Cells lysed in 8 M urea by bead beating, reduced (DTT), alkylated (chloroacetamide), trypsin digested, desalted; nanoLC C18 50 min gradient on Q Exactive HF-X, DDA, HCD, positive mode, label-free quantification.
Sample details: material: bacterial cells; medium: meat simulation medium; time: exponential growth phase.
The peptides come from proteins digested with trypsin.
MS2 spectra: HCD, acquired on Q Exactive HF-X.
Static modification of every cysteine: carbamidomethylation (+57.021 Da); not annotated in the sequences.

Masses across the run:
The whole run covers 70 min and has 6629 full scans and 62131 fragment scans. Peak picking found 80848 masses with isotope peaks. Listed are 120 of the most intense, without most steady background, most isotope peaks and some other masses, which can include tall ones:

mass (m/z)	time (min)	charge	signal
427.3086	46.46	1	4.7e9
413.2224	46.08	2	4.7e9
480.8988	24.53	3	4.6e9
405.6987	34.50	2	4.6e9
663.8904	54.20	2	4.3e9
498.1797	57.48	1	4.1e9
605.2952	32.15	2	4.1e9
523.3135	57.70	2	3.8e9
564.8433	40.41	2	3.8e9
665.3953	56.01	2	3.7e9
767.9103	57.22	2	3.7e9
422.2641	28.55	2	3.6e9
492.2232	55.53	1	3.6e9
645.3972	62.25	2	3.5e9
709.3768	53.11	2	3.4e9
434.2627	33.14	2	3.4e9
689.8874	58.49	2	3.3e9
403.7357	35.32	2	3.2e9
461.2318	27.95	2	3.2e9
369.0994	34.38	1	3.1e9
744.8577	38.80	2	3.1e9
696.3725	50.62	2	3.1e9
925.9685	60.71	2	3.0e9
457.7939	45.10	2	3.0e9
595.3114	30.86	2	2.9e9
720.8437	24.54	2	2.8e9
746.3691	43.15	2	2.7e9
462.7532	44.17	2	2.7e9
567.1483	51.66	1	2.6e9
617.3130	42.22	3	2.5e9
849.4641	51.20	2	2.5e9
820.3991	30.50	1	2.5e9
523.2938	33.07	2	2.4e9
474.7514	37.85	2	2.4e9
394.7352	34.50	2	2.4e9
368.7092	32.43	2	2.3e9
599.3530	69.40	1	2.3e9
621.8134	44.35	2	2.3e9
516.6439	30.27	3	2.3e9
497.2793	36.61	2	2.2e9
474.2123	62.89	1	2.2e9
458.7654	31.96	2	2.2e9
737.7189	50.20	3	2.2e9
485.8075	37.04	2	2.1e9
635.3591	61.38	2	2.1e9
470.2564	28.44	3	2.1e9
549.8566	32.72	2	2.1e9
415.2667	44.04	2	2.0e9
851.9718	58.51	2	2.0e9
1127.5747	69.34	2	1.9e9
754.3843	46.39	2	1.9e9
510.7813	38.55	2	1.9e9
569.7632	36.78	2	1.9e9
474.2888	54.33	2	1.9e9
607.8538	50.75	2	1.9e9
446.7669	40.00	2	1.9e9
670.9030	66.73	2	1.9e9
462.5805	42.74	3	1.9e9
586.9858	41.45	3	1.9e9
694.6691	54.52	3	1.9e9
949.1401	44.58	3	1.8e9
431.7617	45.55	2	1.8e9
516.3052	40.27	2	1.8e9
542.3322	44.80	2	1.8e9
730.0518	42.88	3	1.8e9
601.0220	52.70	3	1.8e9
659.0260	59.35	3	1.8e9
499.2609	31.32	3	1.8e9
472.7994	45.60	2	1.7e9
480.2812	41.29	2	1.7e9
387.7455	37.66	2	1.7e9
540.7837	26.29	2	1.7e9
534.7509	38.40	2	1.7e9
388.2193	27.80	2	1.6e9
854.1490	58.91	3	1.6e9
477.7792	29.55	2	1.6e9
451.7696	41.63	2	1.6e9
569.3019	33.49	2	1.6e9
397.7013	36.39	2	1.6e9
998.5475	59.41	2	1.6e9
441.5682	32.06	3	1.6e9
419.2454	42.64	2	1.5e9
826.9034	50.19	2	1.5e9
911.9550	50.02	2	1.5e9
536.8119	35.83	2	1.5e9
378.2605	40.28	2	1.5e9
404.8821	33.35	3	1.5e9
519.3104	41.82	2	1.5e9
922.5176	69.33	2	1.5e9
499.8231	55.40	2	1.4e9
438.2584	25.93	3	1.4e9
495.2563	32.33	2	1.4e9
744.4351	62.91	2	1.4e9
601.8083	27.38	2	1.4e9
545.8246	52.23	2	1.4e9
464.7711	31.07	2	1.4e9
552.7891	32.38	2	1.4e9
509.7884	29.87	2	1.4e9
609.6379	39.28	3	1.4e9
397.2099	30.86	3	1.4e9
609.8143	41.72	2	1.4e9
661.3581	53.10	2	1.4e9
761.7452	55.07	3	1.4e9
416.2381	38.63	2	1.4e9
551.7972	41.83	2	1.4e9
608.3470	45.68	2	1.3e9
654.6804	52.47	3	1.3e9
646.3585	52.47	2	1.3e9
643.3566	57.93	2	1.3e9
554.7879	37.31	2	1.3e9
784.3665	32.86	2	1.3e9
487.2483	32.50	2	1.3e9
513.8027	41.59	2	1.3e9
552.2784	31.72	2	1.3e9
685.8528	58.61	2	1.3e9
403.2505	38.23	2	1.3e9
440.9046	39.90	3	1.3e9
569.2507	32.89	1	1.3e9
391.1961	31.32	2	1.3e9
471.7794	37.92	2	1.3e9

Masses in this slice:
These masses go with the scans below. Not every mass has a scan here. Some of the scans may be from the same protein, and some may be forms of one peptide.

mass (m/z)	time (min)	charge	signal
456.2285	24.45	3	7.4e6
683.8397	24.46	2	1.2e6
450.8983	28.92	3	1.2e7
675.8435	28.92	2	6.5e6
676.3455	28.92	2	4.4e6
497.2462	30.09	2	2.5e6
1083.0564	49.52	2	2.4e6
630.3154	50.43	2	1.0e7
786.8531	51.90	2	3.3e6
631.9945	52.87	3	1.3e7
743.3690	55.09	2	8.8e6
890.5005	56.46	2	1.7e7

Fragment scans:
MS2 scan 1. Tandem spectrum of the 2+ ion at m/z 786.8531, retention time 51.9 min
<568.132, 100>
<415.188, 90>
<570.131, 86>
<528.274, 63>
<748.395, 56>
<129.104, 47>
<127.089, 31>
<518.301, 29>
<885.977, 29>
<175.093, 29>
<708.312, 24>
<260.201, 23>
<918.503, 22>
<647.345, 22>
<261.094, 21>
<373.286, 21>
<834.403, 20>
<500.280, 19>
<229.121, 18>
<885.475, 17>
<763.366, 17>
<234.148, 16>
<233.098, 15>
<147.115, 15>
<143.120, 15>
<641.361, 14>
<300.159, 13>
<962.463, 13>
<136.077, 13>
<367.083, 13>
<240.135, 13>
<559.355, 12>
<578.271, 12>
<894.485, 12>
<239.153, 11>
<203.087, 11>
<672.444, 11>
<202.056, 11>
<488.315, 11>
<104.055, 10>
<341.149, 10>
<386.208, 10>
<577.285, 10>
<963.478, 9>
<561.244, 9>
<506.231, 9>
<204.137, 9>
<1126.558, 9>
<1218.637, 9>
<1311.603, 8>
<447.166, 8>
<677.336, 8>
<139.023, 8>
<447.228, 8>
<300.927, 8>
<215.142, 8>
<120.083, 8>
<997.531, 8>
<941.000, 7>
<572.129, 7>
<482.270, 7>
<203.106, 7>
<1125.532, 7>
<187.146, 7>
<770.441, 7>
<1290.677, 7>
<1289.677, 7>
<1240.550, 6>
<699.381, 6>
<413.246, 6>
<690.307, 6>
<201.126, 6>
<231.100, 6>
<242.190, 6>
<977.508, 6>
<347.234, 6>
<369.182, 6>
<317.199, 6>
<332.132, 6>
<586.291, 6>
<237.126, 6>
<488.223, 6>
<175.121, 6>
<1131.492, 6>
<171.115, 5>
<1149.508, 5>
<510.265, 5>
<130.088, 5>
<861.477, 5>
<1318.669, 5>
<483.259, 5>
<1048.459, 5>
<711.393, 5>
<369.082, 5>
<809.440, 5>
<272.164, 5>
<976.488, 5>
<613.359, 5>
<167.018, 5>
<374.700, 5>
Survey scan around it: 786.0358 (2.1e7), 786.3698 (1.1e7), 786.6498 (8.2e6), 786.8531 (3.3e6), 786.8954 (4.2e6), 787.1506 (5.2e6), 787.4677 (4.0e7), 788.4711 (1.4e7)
Likeliest peptide: MEADYQAWMEAAR via the M+1 peak, fairly confident, 90%
Source protein: M15 family metallopeptidase (RAK27_00980, A0AAW9JXZ7)
Matched peaks:
| m/z | ion |
|---|---|
| 104.055 | imm M |
| 136.077 | imm Y |
| 175.121 | y1+ |
| 233.098 | a2+ |
| 261.094 | b2+ |
| 317.199 | y3+ |
| 332.132 | b3+ |
| 577.285 | y5+ |
| 763.366 | y6+ |
| 834.403 | y7+ |
| 962.463 | y8+ |
| 1125.532 | y9+ |
| 1240.550 | y10+ |
| 1311.603 | y11+ |

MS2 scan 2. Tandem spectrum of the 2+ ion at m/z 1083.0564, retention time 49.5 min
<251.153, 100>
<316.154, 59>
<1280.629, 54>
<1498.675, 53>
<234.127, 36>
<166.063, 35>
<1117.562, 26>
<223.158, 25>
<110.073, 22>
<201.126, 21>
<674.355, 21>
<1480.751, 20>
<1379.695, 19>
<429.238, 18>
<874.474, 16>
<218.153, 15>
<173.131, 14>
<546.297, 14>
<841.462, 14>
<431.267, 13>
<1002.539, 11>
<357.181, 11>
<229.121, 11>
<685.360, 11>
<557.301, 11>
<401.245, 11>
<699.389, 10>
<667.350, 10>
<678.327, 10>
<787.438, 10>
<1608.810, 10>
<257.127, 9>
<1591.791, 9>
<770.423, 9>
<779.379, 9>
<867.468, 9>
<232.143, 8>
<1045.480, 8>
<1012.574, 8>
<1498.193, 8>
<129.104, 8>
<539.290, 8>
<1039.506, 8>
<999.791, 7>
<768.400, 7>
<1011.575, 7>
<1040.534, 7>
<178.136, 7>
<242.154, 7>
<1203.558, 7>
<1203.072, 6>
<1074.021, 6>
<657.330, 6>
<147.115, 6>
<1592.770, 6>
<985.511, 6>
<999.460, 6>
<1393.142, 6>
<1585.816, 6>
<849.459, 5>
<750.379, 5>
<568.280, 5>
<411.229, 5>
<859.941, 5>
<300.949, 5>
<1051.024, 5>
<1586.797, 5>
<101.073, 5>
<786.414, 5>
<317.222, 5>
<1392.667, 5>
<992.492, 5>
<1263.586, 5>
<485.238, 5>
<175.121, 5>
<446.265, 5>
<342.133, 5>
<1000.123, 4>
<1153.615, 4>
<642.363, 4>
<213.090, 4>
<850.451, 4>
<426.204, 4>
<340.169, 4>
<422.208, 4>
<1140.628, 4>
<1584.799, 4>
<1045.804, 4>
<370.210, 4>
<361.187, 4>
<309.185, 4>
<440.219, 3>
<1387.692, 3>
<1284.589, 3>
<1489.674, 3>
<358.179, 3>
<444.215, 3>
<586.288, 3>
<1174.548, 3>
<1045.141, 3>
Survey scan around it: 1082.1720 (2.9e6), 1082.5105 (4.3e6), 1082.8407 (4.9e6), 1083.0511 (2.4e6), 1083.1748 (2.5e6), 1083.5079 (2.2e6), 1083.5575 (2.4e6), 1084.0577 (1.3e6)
Likeliest peptide: SIDLQQTVYDQSIQDNVAK, confident, 99%
Source protein: M15 family metallopeptidase (RAK27_00980, A0AAW9JXZ7)
Matched peaks:
| m/z | ion |
|---|---|
| 101.073 | imm Q |
| 129.104 | y1-H2O+ |
| 147.115 | y1+ |
| 173.131 | a2+ |
| 201.126 | b2+ |
| 218.153 | y2+ |
| 229.121 | internal-ID |
| 242.154 | internal-LQ |
| 257.127 | internal-QQ |
| 316.154 | b3+ |
| 317.222 | y3+ |
| 340.169 | internal-QQT-H2O |
| 357.181 | internal-DLQ |
| 358.179 | internal-QQT |
| 370.210 | internal-LQQ |
| 401.245 | a4+ |
| 411.229 | b4-H2O+ |
| 429.238 | b4+ |
| 431.267 | y4+ |
| 444.215 | internal-DQSI |
| 539.290 | b5-H2O+ |
| 546.297 | y5+ |
| 557.301 | b5+ |
| 657.330 | y6-NH3+ |
| 667.350 | b6-H2O+ |
| 674.355 | y6+ |
| 685.360 | b6+ |
| 768.400 | b7-H2O+ |
| 786.414 | b7+ |
| 787.438 | y7+ |
| 859.941 | y15-H2O++ |
| 867.468 | b8-H2O+ |
| 874.474 | y8+ |
| 985.511 | y9-NH3+ |
| 1002.539 | y9+ |
| 1117.562 | y10+ |
| 1280.629 | y11+ |
| 1379.695 | y12+ |
| 1480.751 | y13+ |
| 1591.791 | y14-NH3+ |
| 1608.810 | y14+ |
Likely co-fragmented peptide: LHPDESYGGFCPYHGNCLEGIAAGPAIEGR [z=3] - y1+ 175.121, y2+ 232.143, b2+ 251.153, y3+ 361.187, y6+ 642.363, y7+ 699.389, y8+ 770.423, y9+ 841.462, y11+ 1011.575, y16+ 1584.799

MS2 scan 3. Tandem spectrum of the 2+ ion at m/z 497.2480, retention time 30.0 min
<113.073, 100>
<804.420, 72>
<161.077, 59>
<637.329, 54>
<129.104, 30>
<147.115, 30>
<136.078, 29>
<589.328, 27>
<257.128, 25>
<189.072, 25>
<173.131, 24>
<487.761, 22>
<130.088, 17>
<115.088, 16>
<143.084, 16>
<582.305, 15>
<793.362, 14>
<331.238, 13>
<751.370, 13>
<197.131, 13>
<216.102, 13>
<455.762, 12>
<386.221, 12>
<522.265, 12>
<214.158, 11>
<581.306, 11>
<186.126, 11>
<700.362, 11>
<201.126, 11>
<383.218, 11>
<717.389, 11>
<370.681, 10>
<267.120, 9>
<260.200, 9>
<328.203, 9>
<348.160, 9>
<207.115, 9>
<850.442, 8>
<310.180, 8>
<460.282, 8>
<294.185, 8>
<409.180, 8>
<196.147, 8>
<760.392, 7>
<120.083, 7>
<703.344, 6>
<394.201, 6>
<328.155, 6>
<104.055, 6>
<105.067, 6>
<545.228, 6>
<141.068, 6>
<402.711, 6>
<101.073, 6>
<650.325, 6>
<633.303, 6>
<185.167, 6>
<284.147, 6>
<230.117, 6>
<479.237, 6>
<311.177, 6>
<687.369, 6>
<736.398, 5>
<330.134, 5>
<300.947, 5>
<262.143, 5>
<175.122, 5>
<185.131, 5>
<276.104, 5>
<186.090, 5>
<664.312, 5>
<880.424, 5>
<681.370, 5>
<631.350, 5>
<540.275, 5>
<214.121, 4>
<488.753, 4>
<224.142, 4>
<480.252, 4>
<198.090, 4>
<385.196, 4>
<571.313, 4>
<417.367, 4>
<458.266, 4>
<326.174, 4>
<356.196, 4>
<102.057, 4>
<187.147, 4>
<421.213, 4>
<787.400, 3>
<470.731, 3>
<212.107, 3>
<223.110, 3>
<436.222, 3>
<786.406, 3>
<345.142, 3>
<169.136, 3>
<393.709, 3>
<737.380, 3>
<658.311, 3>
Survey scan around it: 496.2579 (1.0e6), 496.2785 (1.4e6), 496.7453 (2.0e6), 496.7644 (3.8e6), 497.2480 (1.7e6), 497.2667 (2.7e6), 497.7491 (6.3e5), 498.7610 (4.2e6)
Likeliest peptide: GMSQEEALK via the M+1 peak, confident, 99%
Source protein: M15 family metallopeptidase (RAK27_00980, A0AAW9JXZ7)
Matched peaks:
| m/z | ion |
|---|---|
| 101.073 | imm Q |
| 102.057 | imm E |
| 104.055 | imm M |
| 129.104 | y1-H2O+ |
| 130.088 | y1-NH3+ |
| 147.115 | y1+ |
| 161.077 | a2+ |
| 189.072 | b2+ |
| 260.200 | y2+ |
| 276.104 | b3+ |
| 330.134 | internal-EEA |
| 331.238 | y3+ |
| 345.142 | internal-SQE |
| 393.709 | y7-H2O++ |
| 394.201 | y7-NH3++ |
| 402.711 | y7++ |
| 460.282 | y4+ |
| 571.313 | y5-H2O+ |
| 589.328 | y5+ |
| 700.362 | y6-NH3+ |
| 717.389 | y6+ |
| 786.406 | y7-H2O+ |
| 787.400 | y7-NH3+ |
| 804.420 | y7+ |

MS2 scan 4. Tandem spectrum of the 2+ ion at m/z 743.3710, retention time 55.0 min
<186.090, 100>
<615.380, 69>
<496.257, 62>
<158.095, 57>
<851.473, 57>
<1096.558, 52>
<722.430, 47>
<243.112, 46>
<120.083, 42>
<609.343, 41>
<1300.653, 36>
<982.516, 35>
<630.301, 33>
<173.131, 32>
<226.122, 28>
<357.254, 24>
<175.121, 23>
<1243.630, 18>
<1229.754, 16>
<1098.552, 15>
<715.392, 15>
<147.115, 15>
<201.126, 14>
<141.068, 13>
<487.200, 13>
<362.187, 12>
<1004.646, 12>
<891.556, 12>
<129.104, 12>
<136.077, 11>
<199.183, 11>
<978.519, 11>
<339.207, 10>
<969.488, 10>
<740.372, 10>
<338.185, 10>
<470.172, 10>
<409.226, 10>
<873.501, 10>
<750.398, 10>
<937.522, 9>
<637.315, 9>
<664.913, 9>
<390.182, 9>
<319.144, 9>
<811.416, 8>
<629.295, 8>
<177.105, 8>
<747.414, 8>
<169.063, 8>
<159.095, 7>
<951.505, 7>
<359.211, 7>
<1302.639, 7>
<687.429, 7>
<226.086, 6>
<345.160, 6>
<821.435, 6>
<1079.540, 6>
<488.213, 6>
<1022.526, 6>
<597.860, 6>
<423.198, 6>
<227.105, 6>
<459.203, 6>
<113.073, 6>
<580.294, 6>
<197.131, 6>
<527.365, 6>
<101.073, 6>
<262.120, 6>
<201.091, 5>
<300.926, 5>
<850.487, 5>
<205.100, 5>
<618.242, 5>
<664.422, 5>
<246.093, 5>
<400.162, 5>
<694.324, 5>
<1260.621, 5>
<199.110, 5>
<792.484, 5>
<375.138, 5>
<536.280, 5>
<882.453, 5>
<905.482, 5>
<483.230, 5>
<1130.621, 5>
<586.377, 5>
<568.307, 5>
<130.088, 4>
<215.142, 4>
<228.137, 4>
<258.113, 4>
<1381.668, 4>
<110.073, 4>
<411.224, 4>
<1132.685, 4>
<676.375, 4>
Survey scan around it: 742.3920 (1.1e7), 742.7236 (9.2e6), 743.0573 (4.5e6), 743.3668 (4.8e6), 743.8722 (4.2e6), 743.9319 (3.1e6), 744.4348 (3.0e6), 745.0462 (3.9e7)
Likeliest peptide: NAGFNMELISAYR, confident, 99%
Source protein: M15 family metallopeptidase (RAK27_00980, A0AAW9JXZ7)
Matched peaks:
| m/z | ion |
|---|---|
| 120.083 | imm F |
| 136.077 | imm Y |
| 158.095 | a2+ |
| 169.063 | b2-NH3+ |
| 173.131 | internal-IS-CO |
| 175.121 | y1+ |
| 177.105 | internal-GF-CO |
| 186.090 | b2+ |
| 201.126 | internal-IS |
| 205.100 | internal-GF |
| 226.086 | b3-NH3+ |
| 243.112 | b3+ |
| 246.093 | internal-NM |
| 262.120 | internal-FN |
| 319.144 | internal-GFN |
| 338.185 | y2+ |
| 362.187 | a4+ |
| 375.138 | internal-NME |
| 390.182 | b4+ |
| 409.226 | y3+ |
| 487.200 | b5-NH3+ |
| 496.257 | y4+ |
| 609.343 | y5+ |
| 618.242 | b6-NH3+ |
| 722.430 | y6+ |
| 851.473 | y7+ |
| 982.516 | y8+ |
| 1079.540 | y9-NH3+ |
| 1096.558 | y9+ |
| 1243.630 | y10+ |
| 1300.653 | y11+ |

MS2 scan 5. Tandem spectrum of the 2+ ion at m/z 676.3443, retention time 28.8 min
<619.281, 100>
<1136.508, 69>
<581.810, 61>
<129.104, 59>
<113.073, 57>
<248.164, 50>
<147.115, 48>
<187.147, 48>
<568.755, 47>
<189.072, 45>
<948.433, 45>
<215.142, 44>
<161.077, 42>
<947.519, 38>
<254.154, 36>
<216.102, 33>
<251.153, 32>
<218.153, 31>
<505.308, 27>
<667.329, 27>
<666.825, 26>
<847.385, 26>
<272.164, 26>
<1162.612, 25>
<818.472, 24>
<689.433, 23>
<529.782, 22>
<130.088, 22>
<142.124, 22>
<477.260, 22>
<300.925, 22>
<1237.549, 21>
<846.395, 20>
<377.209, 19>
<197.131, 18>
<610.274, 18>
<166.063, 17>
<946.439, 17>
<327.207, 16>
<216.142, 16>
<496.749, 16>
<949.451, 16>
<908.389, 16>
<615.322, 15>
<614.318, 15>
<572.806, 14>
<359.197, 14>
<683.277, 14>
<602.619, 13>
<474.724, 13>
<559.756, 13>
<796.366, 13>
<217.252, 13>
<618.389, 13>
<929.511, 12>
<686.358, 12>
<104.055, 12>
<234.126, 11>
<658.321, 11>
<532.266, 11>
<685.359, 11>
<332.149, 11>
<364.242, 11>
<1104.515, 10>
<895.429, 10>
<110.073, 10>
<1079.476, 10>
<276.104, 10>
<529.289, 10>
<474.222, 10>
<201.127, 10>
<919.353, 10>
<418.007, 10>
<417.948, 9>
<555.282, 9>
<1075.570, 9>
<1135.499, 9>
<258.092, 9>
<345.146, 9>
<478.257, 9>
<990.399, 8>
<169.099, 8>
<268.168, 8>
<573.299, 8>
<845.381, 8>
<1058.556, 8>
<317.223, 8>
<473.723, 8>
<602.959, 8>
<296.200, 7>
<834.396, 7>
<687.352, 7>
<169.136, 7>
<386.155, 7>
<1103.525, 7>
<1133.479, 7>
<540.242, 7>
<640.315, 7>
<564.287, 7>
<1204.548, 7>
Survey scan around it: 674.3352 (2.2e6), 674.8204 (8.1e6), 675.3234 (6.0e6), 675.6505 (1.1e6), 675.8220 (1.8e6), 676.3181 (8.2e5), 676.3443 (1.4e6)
Likeliest peptide: GMSQEEALKETK via the M+1 peak, confident, 99%
Source protein: M15 family metallopeptidase (RAK27_00980, A0AAW9JXZ7)
Matched peaks:
| m/z | ion |
|---|---|
| 104.055 | imm M |
| 129.104 | y1-H2O+ |
| 130.088 | y1-NH3+ |
| 147.115 | y1+ |
| 161.077 | a2+ |
| 189.072 | b2+ |
| 248.164 | y2+ |
| 258.092 | b3-H2O+ |
| 276.104 | b3+ |
| 345.146 | internal-SQE |
| 359.197 | y3-H2O+ |
| 377.209 | y3+ |
| 386.155 | b4-H2O+ |
| 505.308 | y4+ |
| 529.289 | y9-H2O++ |
| 529.782 | y9-NH3++ |
| 572.806 | y10-H2O++ |
| 573.299 | y10-NH3++ |
| 581.810 | y10++ |
| 618.389 | y5+ |
| 667.329 | prec-NH3++ |
| 689.433 | y6+ |
| 818.472 | y7+ |
| 929.511 | y8-H2O+ |
| 947.519 | y8+ |
| 1058.556 | y9-NH3+ |
| 1075.570 | y9+ |
| 1103.525 | b10+ |
| 1162.612 | y10+ |

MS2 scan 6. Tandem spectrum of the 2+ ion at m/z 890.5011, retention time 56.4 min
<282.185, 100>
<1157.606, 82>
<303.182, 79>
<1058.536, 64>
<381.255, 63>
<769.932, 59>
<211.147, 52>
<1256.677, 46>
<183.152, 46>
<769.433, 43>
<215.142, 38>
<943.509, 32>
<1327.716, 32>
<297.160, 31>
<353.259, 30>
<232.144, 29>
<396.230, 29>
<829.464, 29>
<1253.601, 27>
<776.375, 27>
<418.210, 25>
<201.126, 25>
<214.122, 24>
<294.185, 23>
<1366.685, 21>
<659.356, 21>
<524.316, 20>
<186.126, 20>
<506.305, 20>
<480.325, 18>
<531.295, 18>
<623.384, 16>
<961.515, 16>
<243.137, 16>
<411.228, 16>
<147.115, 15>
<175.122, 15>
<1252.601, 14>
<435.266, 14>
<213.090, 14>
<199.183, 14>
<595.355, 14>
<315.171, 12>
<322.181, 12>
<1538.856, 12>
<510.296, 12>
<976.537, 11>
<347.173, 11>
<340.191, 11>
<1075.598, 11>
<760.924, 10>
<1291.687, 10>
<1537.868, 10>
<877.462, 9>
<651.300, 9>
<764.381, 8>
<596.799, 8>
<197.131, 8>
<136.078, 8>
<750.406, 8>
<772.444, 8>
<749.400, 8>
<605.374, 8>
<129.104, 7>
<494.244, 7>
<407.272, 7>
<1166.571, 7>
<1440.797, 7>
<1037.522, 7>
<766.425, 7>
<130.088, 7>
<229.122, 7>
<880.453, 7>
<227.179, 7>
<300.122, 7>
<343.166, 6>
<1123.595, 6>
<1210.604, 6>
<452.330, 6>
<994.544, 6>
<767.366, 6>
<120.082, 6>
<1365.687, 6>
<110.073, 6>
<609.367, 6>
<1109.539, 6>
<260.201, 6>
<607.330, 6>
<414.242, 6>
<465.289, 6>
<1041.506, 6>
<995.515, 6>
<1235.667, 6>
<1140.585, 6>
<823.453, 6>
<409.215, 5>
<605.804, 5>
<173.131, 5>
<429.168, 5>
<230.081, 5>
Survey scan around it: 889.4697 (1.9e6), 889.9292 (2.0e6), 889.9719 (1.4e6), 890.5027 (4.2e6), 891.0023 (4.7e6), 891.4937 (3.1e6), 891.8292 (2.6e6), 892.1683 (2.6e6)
Likeliest peptide: EIPLAVVDNGLQIDQR, fairly confident, 90%
Source protein: M15 family metallopeptidase (RAK27_00980, A0AAW9JXZ7)
Matched peaks:
| m/z | ion |
|---|---|
| 175.122 | y1+ |
| 215.142 | a2+ |
| 243.137 | b2+ |
| 282.185 | internal-PLA |
| 303.182 | y2+ |
| 322.181 | b3-H2O+ |
| 340.191 | b3+ |
| 381.255 | internal-PLAV |
| 418.210 | y3+ |
| 435.266 | b4-H2O+ |
| 480.325 | internal-PLAVV |
| 506.305 | b5-H2O+ |
| 524.316 | b5+ |
| 531.295 | y4+ |
| 595.355 | internal-PLAVVD |
| 605.374 | b6-H2O+ |
| 623.384 | b6+ |
| 659.356 | y5+ |
| 760.924 | y14-NH3++ |
| 769.433 | y14++ |
| 769.932 | y14++ M+1 |
| 772.444 | y6+ |
| 829.464 | y7+ |
| 943.509 | y8+ |
| 1041.506 | y9-NH3+ |
| 1058.536 | y9+ |
| 1140.585 | y10-NH3+ |
| 1157.606 | y10+ |
| 1256.677 | y11+ |
| 1327.716 | y12+ |
| 1440.797 | y13+ |

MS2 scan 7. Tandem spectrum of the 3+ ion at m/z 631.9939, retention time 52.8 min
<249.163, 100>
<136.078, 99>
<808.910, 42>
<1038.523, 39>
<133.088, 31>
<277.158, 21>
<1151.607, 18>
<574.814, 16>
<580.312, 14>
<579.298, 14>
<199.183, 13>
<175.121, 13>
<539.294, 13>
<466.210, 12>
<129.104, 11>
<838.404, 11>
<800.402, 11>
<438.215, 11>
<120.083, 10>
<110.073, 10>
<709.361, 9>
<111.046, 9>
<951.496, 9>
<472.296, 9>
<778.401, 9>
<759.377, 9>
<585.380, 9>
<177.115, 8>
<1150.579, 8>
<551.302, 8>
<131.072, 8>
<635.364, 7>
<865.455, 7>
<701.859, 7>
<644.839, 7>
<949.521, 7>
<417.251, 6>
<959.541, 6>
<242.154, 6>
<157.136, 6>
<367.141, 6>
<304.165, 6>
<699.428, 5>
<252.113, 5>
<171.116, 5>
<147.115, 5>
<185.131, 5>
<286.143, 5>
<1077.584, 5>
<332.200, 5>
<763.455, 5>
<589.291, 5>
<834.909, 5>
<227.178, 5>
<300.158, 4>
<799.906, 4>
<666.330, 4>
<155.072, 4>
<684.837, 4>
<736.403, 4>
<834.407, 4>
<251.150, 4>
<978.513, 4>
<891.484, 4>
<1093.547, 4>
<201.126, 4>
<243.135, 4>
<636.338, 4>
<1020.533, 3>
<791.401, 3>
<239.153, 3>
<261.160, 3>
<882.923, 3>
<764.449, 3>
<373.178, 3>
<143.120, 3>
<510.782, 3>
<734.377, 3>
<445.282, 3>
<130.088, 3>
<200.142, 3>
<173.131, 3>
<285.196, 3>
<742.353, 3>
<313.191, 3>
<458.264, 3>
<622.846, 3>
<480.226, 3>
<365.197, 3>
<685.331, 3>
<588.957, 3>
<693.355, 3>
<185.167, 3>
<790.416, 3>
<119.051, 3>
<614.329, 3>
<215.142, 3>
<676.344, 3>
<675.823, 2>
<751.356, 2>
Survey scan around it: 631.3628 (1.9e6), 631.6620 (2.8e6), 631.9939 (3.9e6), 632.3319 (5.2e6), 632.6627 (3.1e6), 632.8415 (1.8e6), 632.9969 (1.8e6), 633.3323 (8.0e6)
Likeliest peptide: YIVDNHLSLEEYIER via the M+1 peak, confident, 99%
Source protein: M15 family metallopeptidase (RAK27_00980, A0AAW9JXZ7)
Matched peaks:
| m/z | ion |
|---|---|
| 110.073 | imm H |
| 136.078 | imm Y |
| 173.131 | internal-LS-CO |
| 175.121 | y1+ |
| 201.126 | internal-LS |
| 215.142 | internal-LE-CO |
| 243.135 | internal-LE |
| 249.163 | a2+ |
| 252.113 | internal-NH |
| 277.158 | b2+ |
| 304.165 | y2+ |
| 365.197 | internal-NHL |
| 367.141 | internal-DNH |
| 417.251 | y3+ |
| 466.210 | internal-VDNH |
| 480.226 | internal-DNHL |
| 580.312 | y4+ |
| 644.839 | y10++ |
| 701.859 | y11++ |
| 709.361 | y5+ |
| 759.377 | y12++ |
| 799.906 | y13-H2O++ |
| 800.402 | y13-NH3++ |
| 808.910 | y13++ |
| 838.404 | y6+ |
| 865.455 | y14++ |
| 951.496 | y7+ |
| 1038.523 | y8+ |
| 1151.607 | y9+ |

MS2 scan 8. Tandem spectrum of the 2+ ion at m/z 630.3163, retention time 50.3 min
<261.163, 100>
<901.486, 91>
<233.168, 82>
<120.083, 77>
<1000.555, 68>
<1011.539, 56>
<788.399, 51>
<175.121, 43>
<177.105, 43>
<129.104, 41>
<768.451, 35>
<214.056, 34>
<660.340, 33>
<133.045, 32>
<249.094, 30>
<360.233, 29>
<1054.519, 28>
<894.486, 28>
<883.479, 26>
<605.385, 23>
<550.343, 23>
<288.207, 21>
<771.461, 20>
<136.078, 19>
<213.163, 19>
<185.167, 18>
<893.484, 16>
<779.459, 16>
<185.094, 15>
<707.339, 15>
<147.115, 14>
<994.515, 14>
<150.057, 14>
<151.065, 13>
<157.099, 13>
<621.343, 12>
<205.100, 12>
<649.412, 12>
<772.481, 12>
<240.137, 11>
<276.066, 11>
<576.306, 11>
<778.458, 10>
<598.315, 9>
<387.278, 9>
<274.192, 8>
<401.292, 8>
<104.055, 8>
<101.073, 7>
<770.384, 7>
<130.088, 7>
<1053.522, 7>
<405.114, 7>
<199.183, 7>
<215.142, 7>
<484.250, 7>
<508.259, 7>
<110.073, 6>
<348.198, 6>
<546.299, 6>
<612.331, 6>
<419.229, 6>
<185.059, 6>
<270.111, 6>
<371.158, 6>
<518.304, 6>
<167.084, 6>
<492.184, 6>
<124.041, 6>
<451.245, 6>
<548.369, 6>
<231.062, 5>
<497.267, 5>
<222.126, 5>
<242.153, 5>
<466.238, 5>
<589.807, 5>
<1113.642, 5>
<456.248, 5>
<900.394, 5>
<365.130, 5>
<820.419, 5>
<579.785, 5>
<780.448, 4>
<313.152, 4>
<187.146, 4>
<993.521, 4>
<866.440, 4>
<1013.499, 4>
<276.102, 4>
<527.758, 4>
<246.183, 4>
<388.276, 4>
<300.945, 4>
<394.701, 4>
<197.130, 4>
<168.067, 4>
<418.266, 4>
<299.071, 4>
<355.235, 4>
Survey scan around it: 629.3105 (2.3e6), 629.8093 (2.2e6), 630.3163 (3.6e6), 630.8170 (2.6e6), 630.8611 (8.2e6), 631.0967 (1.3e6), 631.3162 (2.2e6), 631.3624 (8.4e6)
Likeliest peptide: TM(ox)QDYGFILR, confident, 99%
Source protein: M15 family metallopeptidase (RAK27_00980, A0AAW9JXZ7)
Matched peaks:
| m/z | ion |
|---|---|
| 101.073 | imm Q |
| 104.055 | imm M |
| 120.083 | imm F |
| 136.078 | imm Y |
| 175.121 | y1+ |
| 185.094 | b2-CH4SO+ |
| 249.094 | b2+ |
| 288.207 | y2+ |
| 313.152 | b3-CH4SO+ |
| 401.292 | y3+ |
| 492.184 | b4+ |
| 497.267 | y8-H2O++ |
| 548.369 | y4+ |
| 598.315 | prec-CH4SO++ |
| 605.385 | y5+ |
| 768.451 | y6+ |
| 883.479 | y7+ |
| 993.521 | y8-H2O+ |
| 994.515 | y8-NH3+ |
| 1011.539 | y8+ |
Likely co-fragmented peptide: FLVLQNEEIR [z=2] - b2+ 261.163, b3+ 360.233, y4+ 546.299, y5+ 660.340, y6+ 788.399, y7+ 901.486, y8+ 1000.555, y9+ 1113.642

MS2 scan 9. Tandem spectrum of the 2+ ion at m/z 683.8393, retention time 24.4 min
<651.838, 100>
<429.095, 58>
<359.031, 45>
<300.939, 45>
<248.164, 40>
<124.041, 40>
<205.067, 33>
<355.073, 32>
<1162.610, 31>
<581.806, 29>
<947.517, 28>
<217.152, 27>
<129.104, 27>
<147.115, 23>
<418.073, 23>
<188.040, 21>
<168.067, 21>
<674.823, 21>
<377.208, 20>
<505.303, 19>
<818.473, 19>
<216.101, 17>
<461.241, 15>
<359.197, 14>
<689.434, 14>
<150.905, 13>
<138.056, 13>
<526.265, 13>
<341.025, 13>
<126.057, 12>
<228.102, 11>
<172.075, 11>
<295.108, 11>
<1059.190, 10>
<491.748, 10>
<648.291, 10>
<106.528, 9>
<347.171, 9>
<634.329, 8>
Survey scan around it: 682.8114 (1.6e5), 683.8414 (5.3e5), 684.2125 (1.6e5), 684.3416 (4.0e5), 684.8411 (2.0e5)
Likeliest peptide: GM(ox)SQEEALKETK, confident, 99%
Source protein: M15 family metallopeptidase (RAK27_00980, A0AAW9JXZ7)
Matched peaks:
| m/z | ion |
|---|---|
| 129.104 | y1-H2O+ |
| 147.115 | y1+ |
| 205.067 | b2+ |
| 228.102 | b3-CH4SO+ |
| 248.164 | y2+ |
| 359.197 | y3-H2O+ |
| 377.208 | y3+ |
| 505.303 | y4+ |
| 581.806 | y10++ |
| 651.838 | prec-CH4SO++ |
| 689.434 | y6+ |
| 818.473 | y7+ |
| 947.517 | y8+ |
| 1162.610 | y10+ |

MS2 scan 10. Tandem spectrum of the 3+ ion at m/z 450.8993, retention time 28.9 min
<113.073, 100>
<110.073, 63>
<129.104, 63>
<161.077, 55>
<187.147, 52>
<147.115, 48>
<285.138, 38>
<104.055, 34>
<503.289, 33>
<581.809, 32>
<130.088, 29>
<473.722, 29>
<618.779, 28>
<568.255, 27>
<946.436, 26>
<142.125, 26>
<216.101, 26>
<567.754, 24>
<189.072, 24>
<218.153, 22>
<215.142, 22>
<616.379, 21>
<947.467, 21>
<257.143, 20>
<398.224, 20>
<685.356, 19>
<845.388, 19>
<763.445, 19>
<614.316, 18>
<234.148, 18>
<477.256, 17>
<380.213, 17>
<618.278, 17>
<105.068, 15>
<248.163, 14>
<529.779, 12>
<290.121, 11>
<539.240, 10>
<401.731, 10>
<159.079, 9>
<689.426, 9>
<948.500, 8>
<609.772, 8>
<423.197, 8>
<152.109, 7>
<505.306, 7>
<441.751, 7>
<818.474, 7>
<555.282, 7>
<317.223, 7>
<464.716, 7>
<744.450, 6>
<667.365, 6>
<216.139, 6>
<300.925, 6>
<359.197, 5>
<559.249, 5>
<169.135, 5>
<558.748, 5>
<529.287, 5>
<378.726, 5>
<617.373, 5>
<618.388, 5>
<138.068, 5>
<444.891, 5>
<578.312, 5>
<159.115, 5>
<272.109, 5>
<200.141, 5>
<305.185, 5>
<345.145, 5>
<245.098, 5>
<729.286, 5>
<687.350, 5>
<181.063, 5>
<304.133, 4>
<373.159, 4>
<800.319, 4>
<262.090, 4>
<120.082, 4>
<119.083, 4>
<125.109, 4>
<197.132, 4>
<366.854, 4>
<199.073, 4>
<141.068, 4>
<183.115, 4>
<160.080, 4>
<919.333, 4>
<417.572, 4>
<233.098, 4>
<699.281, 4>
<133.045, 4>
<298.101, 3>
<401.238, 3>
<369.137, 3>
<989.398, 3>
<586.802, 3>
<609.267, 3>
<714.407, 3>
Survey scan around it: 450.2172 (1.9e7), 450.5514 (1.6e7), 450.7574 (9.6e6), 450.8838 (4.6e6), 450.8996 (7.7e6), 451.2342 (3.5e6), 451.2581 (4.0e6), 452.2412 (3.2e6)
Against scan 9, the neutral mass is about 15.99 Da lighter. The peaks in common include that scan's y1+, y2+, y4+, y6+, y7+ and y10++.
Likeliest peptide: GMSQEEALKETK, confident, 99%
Source protein: M15 family metallopeptidase (RAK27_00980, A0AAW9JXZ7)
Matched peaks:
| m/z | ion |
|---|---|
| 104.055 | imm M |
| 129.104 | y1-H2O+ |
| 130.088 | y1-NH3+ |
| 147.115 | y1+ |
| 161.077 | a2+ |
| 189.072 | b2+ |
| 248.163 | y2+ |
| 345.145 | internal-SQE |
| 359.197 | y3-H2O+ |
| 444.891 | prec-H2O+++ |
| 505.306 | y4+ |
| 529.287 | y9-H2O++ |
| 529.779 | y9-NH3++ |
| 581.809 | y10++ |
| 618.388 | y5+ |
| 689.426 | y6+ |
| 818.474 | y7+ |
Likely co-fragmented peptide: ITGMTCAHCVAK [z=3] - b2+ 215.142, y2+ 218.153, y3+ 317.223, y4+ 477.256, y5+ 614.316, y6+ 685.356, y7+ 845.388, y8+ 946.436

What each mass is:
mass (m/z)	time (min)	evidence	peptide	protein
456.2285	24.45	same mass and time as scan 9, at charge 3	GM(ox)SQEEALKETK	M15 family metallopeptidase (A0AAW9JXZ7)
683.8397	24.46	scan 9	GM(ox)SQEEALKETK	M15 family metallopeptidase (A0AAW9JXZ7)
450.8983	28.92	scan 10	GMSQEEALKETK	M15 family metallopeptidase (A0AAW9JXZ7)
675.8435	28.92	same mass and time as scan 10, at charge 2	GMSQEEALKETK	M15 family metallopeptidase (A0AAW9JXZ7)
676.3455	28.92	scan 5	GMSQEEALKETK via the M+1 peak	M15 family metallopeptidase (A0AAW9JXZ7)
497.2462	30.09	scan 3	GMSQEEALK via the M+1 peak	M15 family metallopeptidase (A0AAW9JXZ7)
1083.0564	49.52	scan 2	SIDLQQTVYDQSIQDNVAK	M15 family metallopeptidase (A0AAW9JXZ7)
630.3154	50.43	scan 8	TM(ox)QDYGFILR	M15 family metallopeptidase (A0AAW9JXZ7)
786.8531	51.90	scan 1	MEADYQAWMEAAR via the M+1 peak	M15 family metallopeptidase (A0AAW9JXZ7)
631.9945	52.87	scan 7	YIVDNHLSLEEYIER via the M+1 peak	M15 family metallopeptidase (A0AAW9JXZ7)
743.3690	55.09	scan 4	NAGFNMELISAYR	M15 family metallopeptidase (A0AAW9JXZ7)
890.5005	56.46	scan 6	EIPLAVVDNGLQIDQR	M15 family metallopeptidase (A0AAW9JXZ7)

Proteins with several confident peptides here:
- Scans 1, 2, 3, 4, 5, 6, 7, 8, 9 and 10: 8 peptides of M15 family metallopeptidase (RAK27_00980, A0AAW9JXZ7). These scans cover residues 81-153, 200-209 and 237-251 of its 257 residues.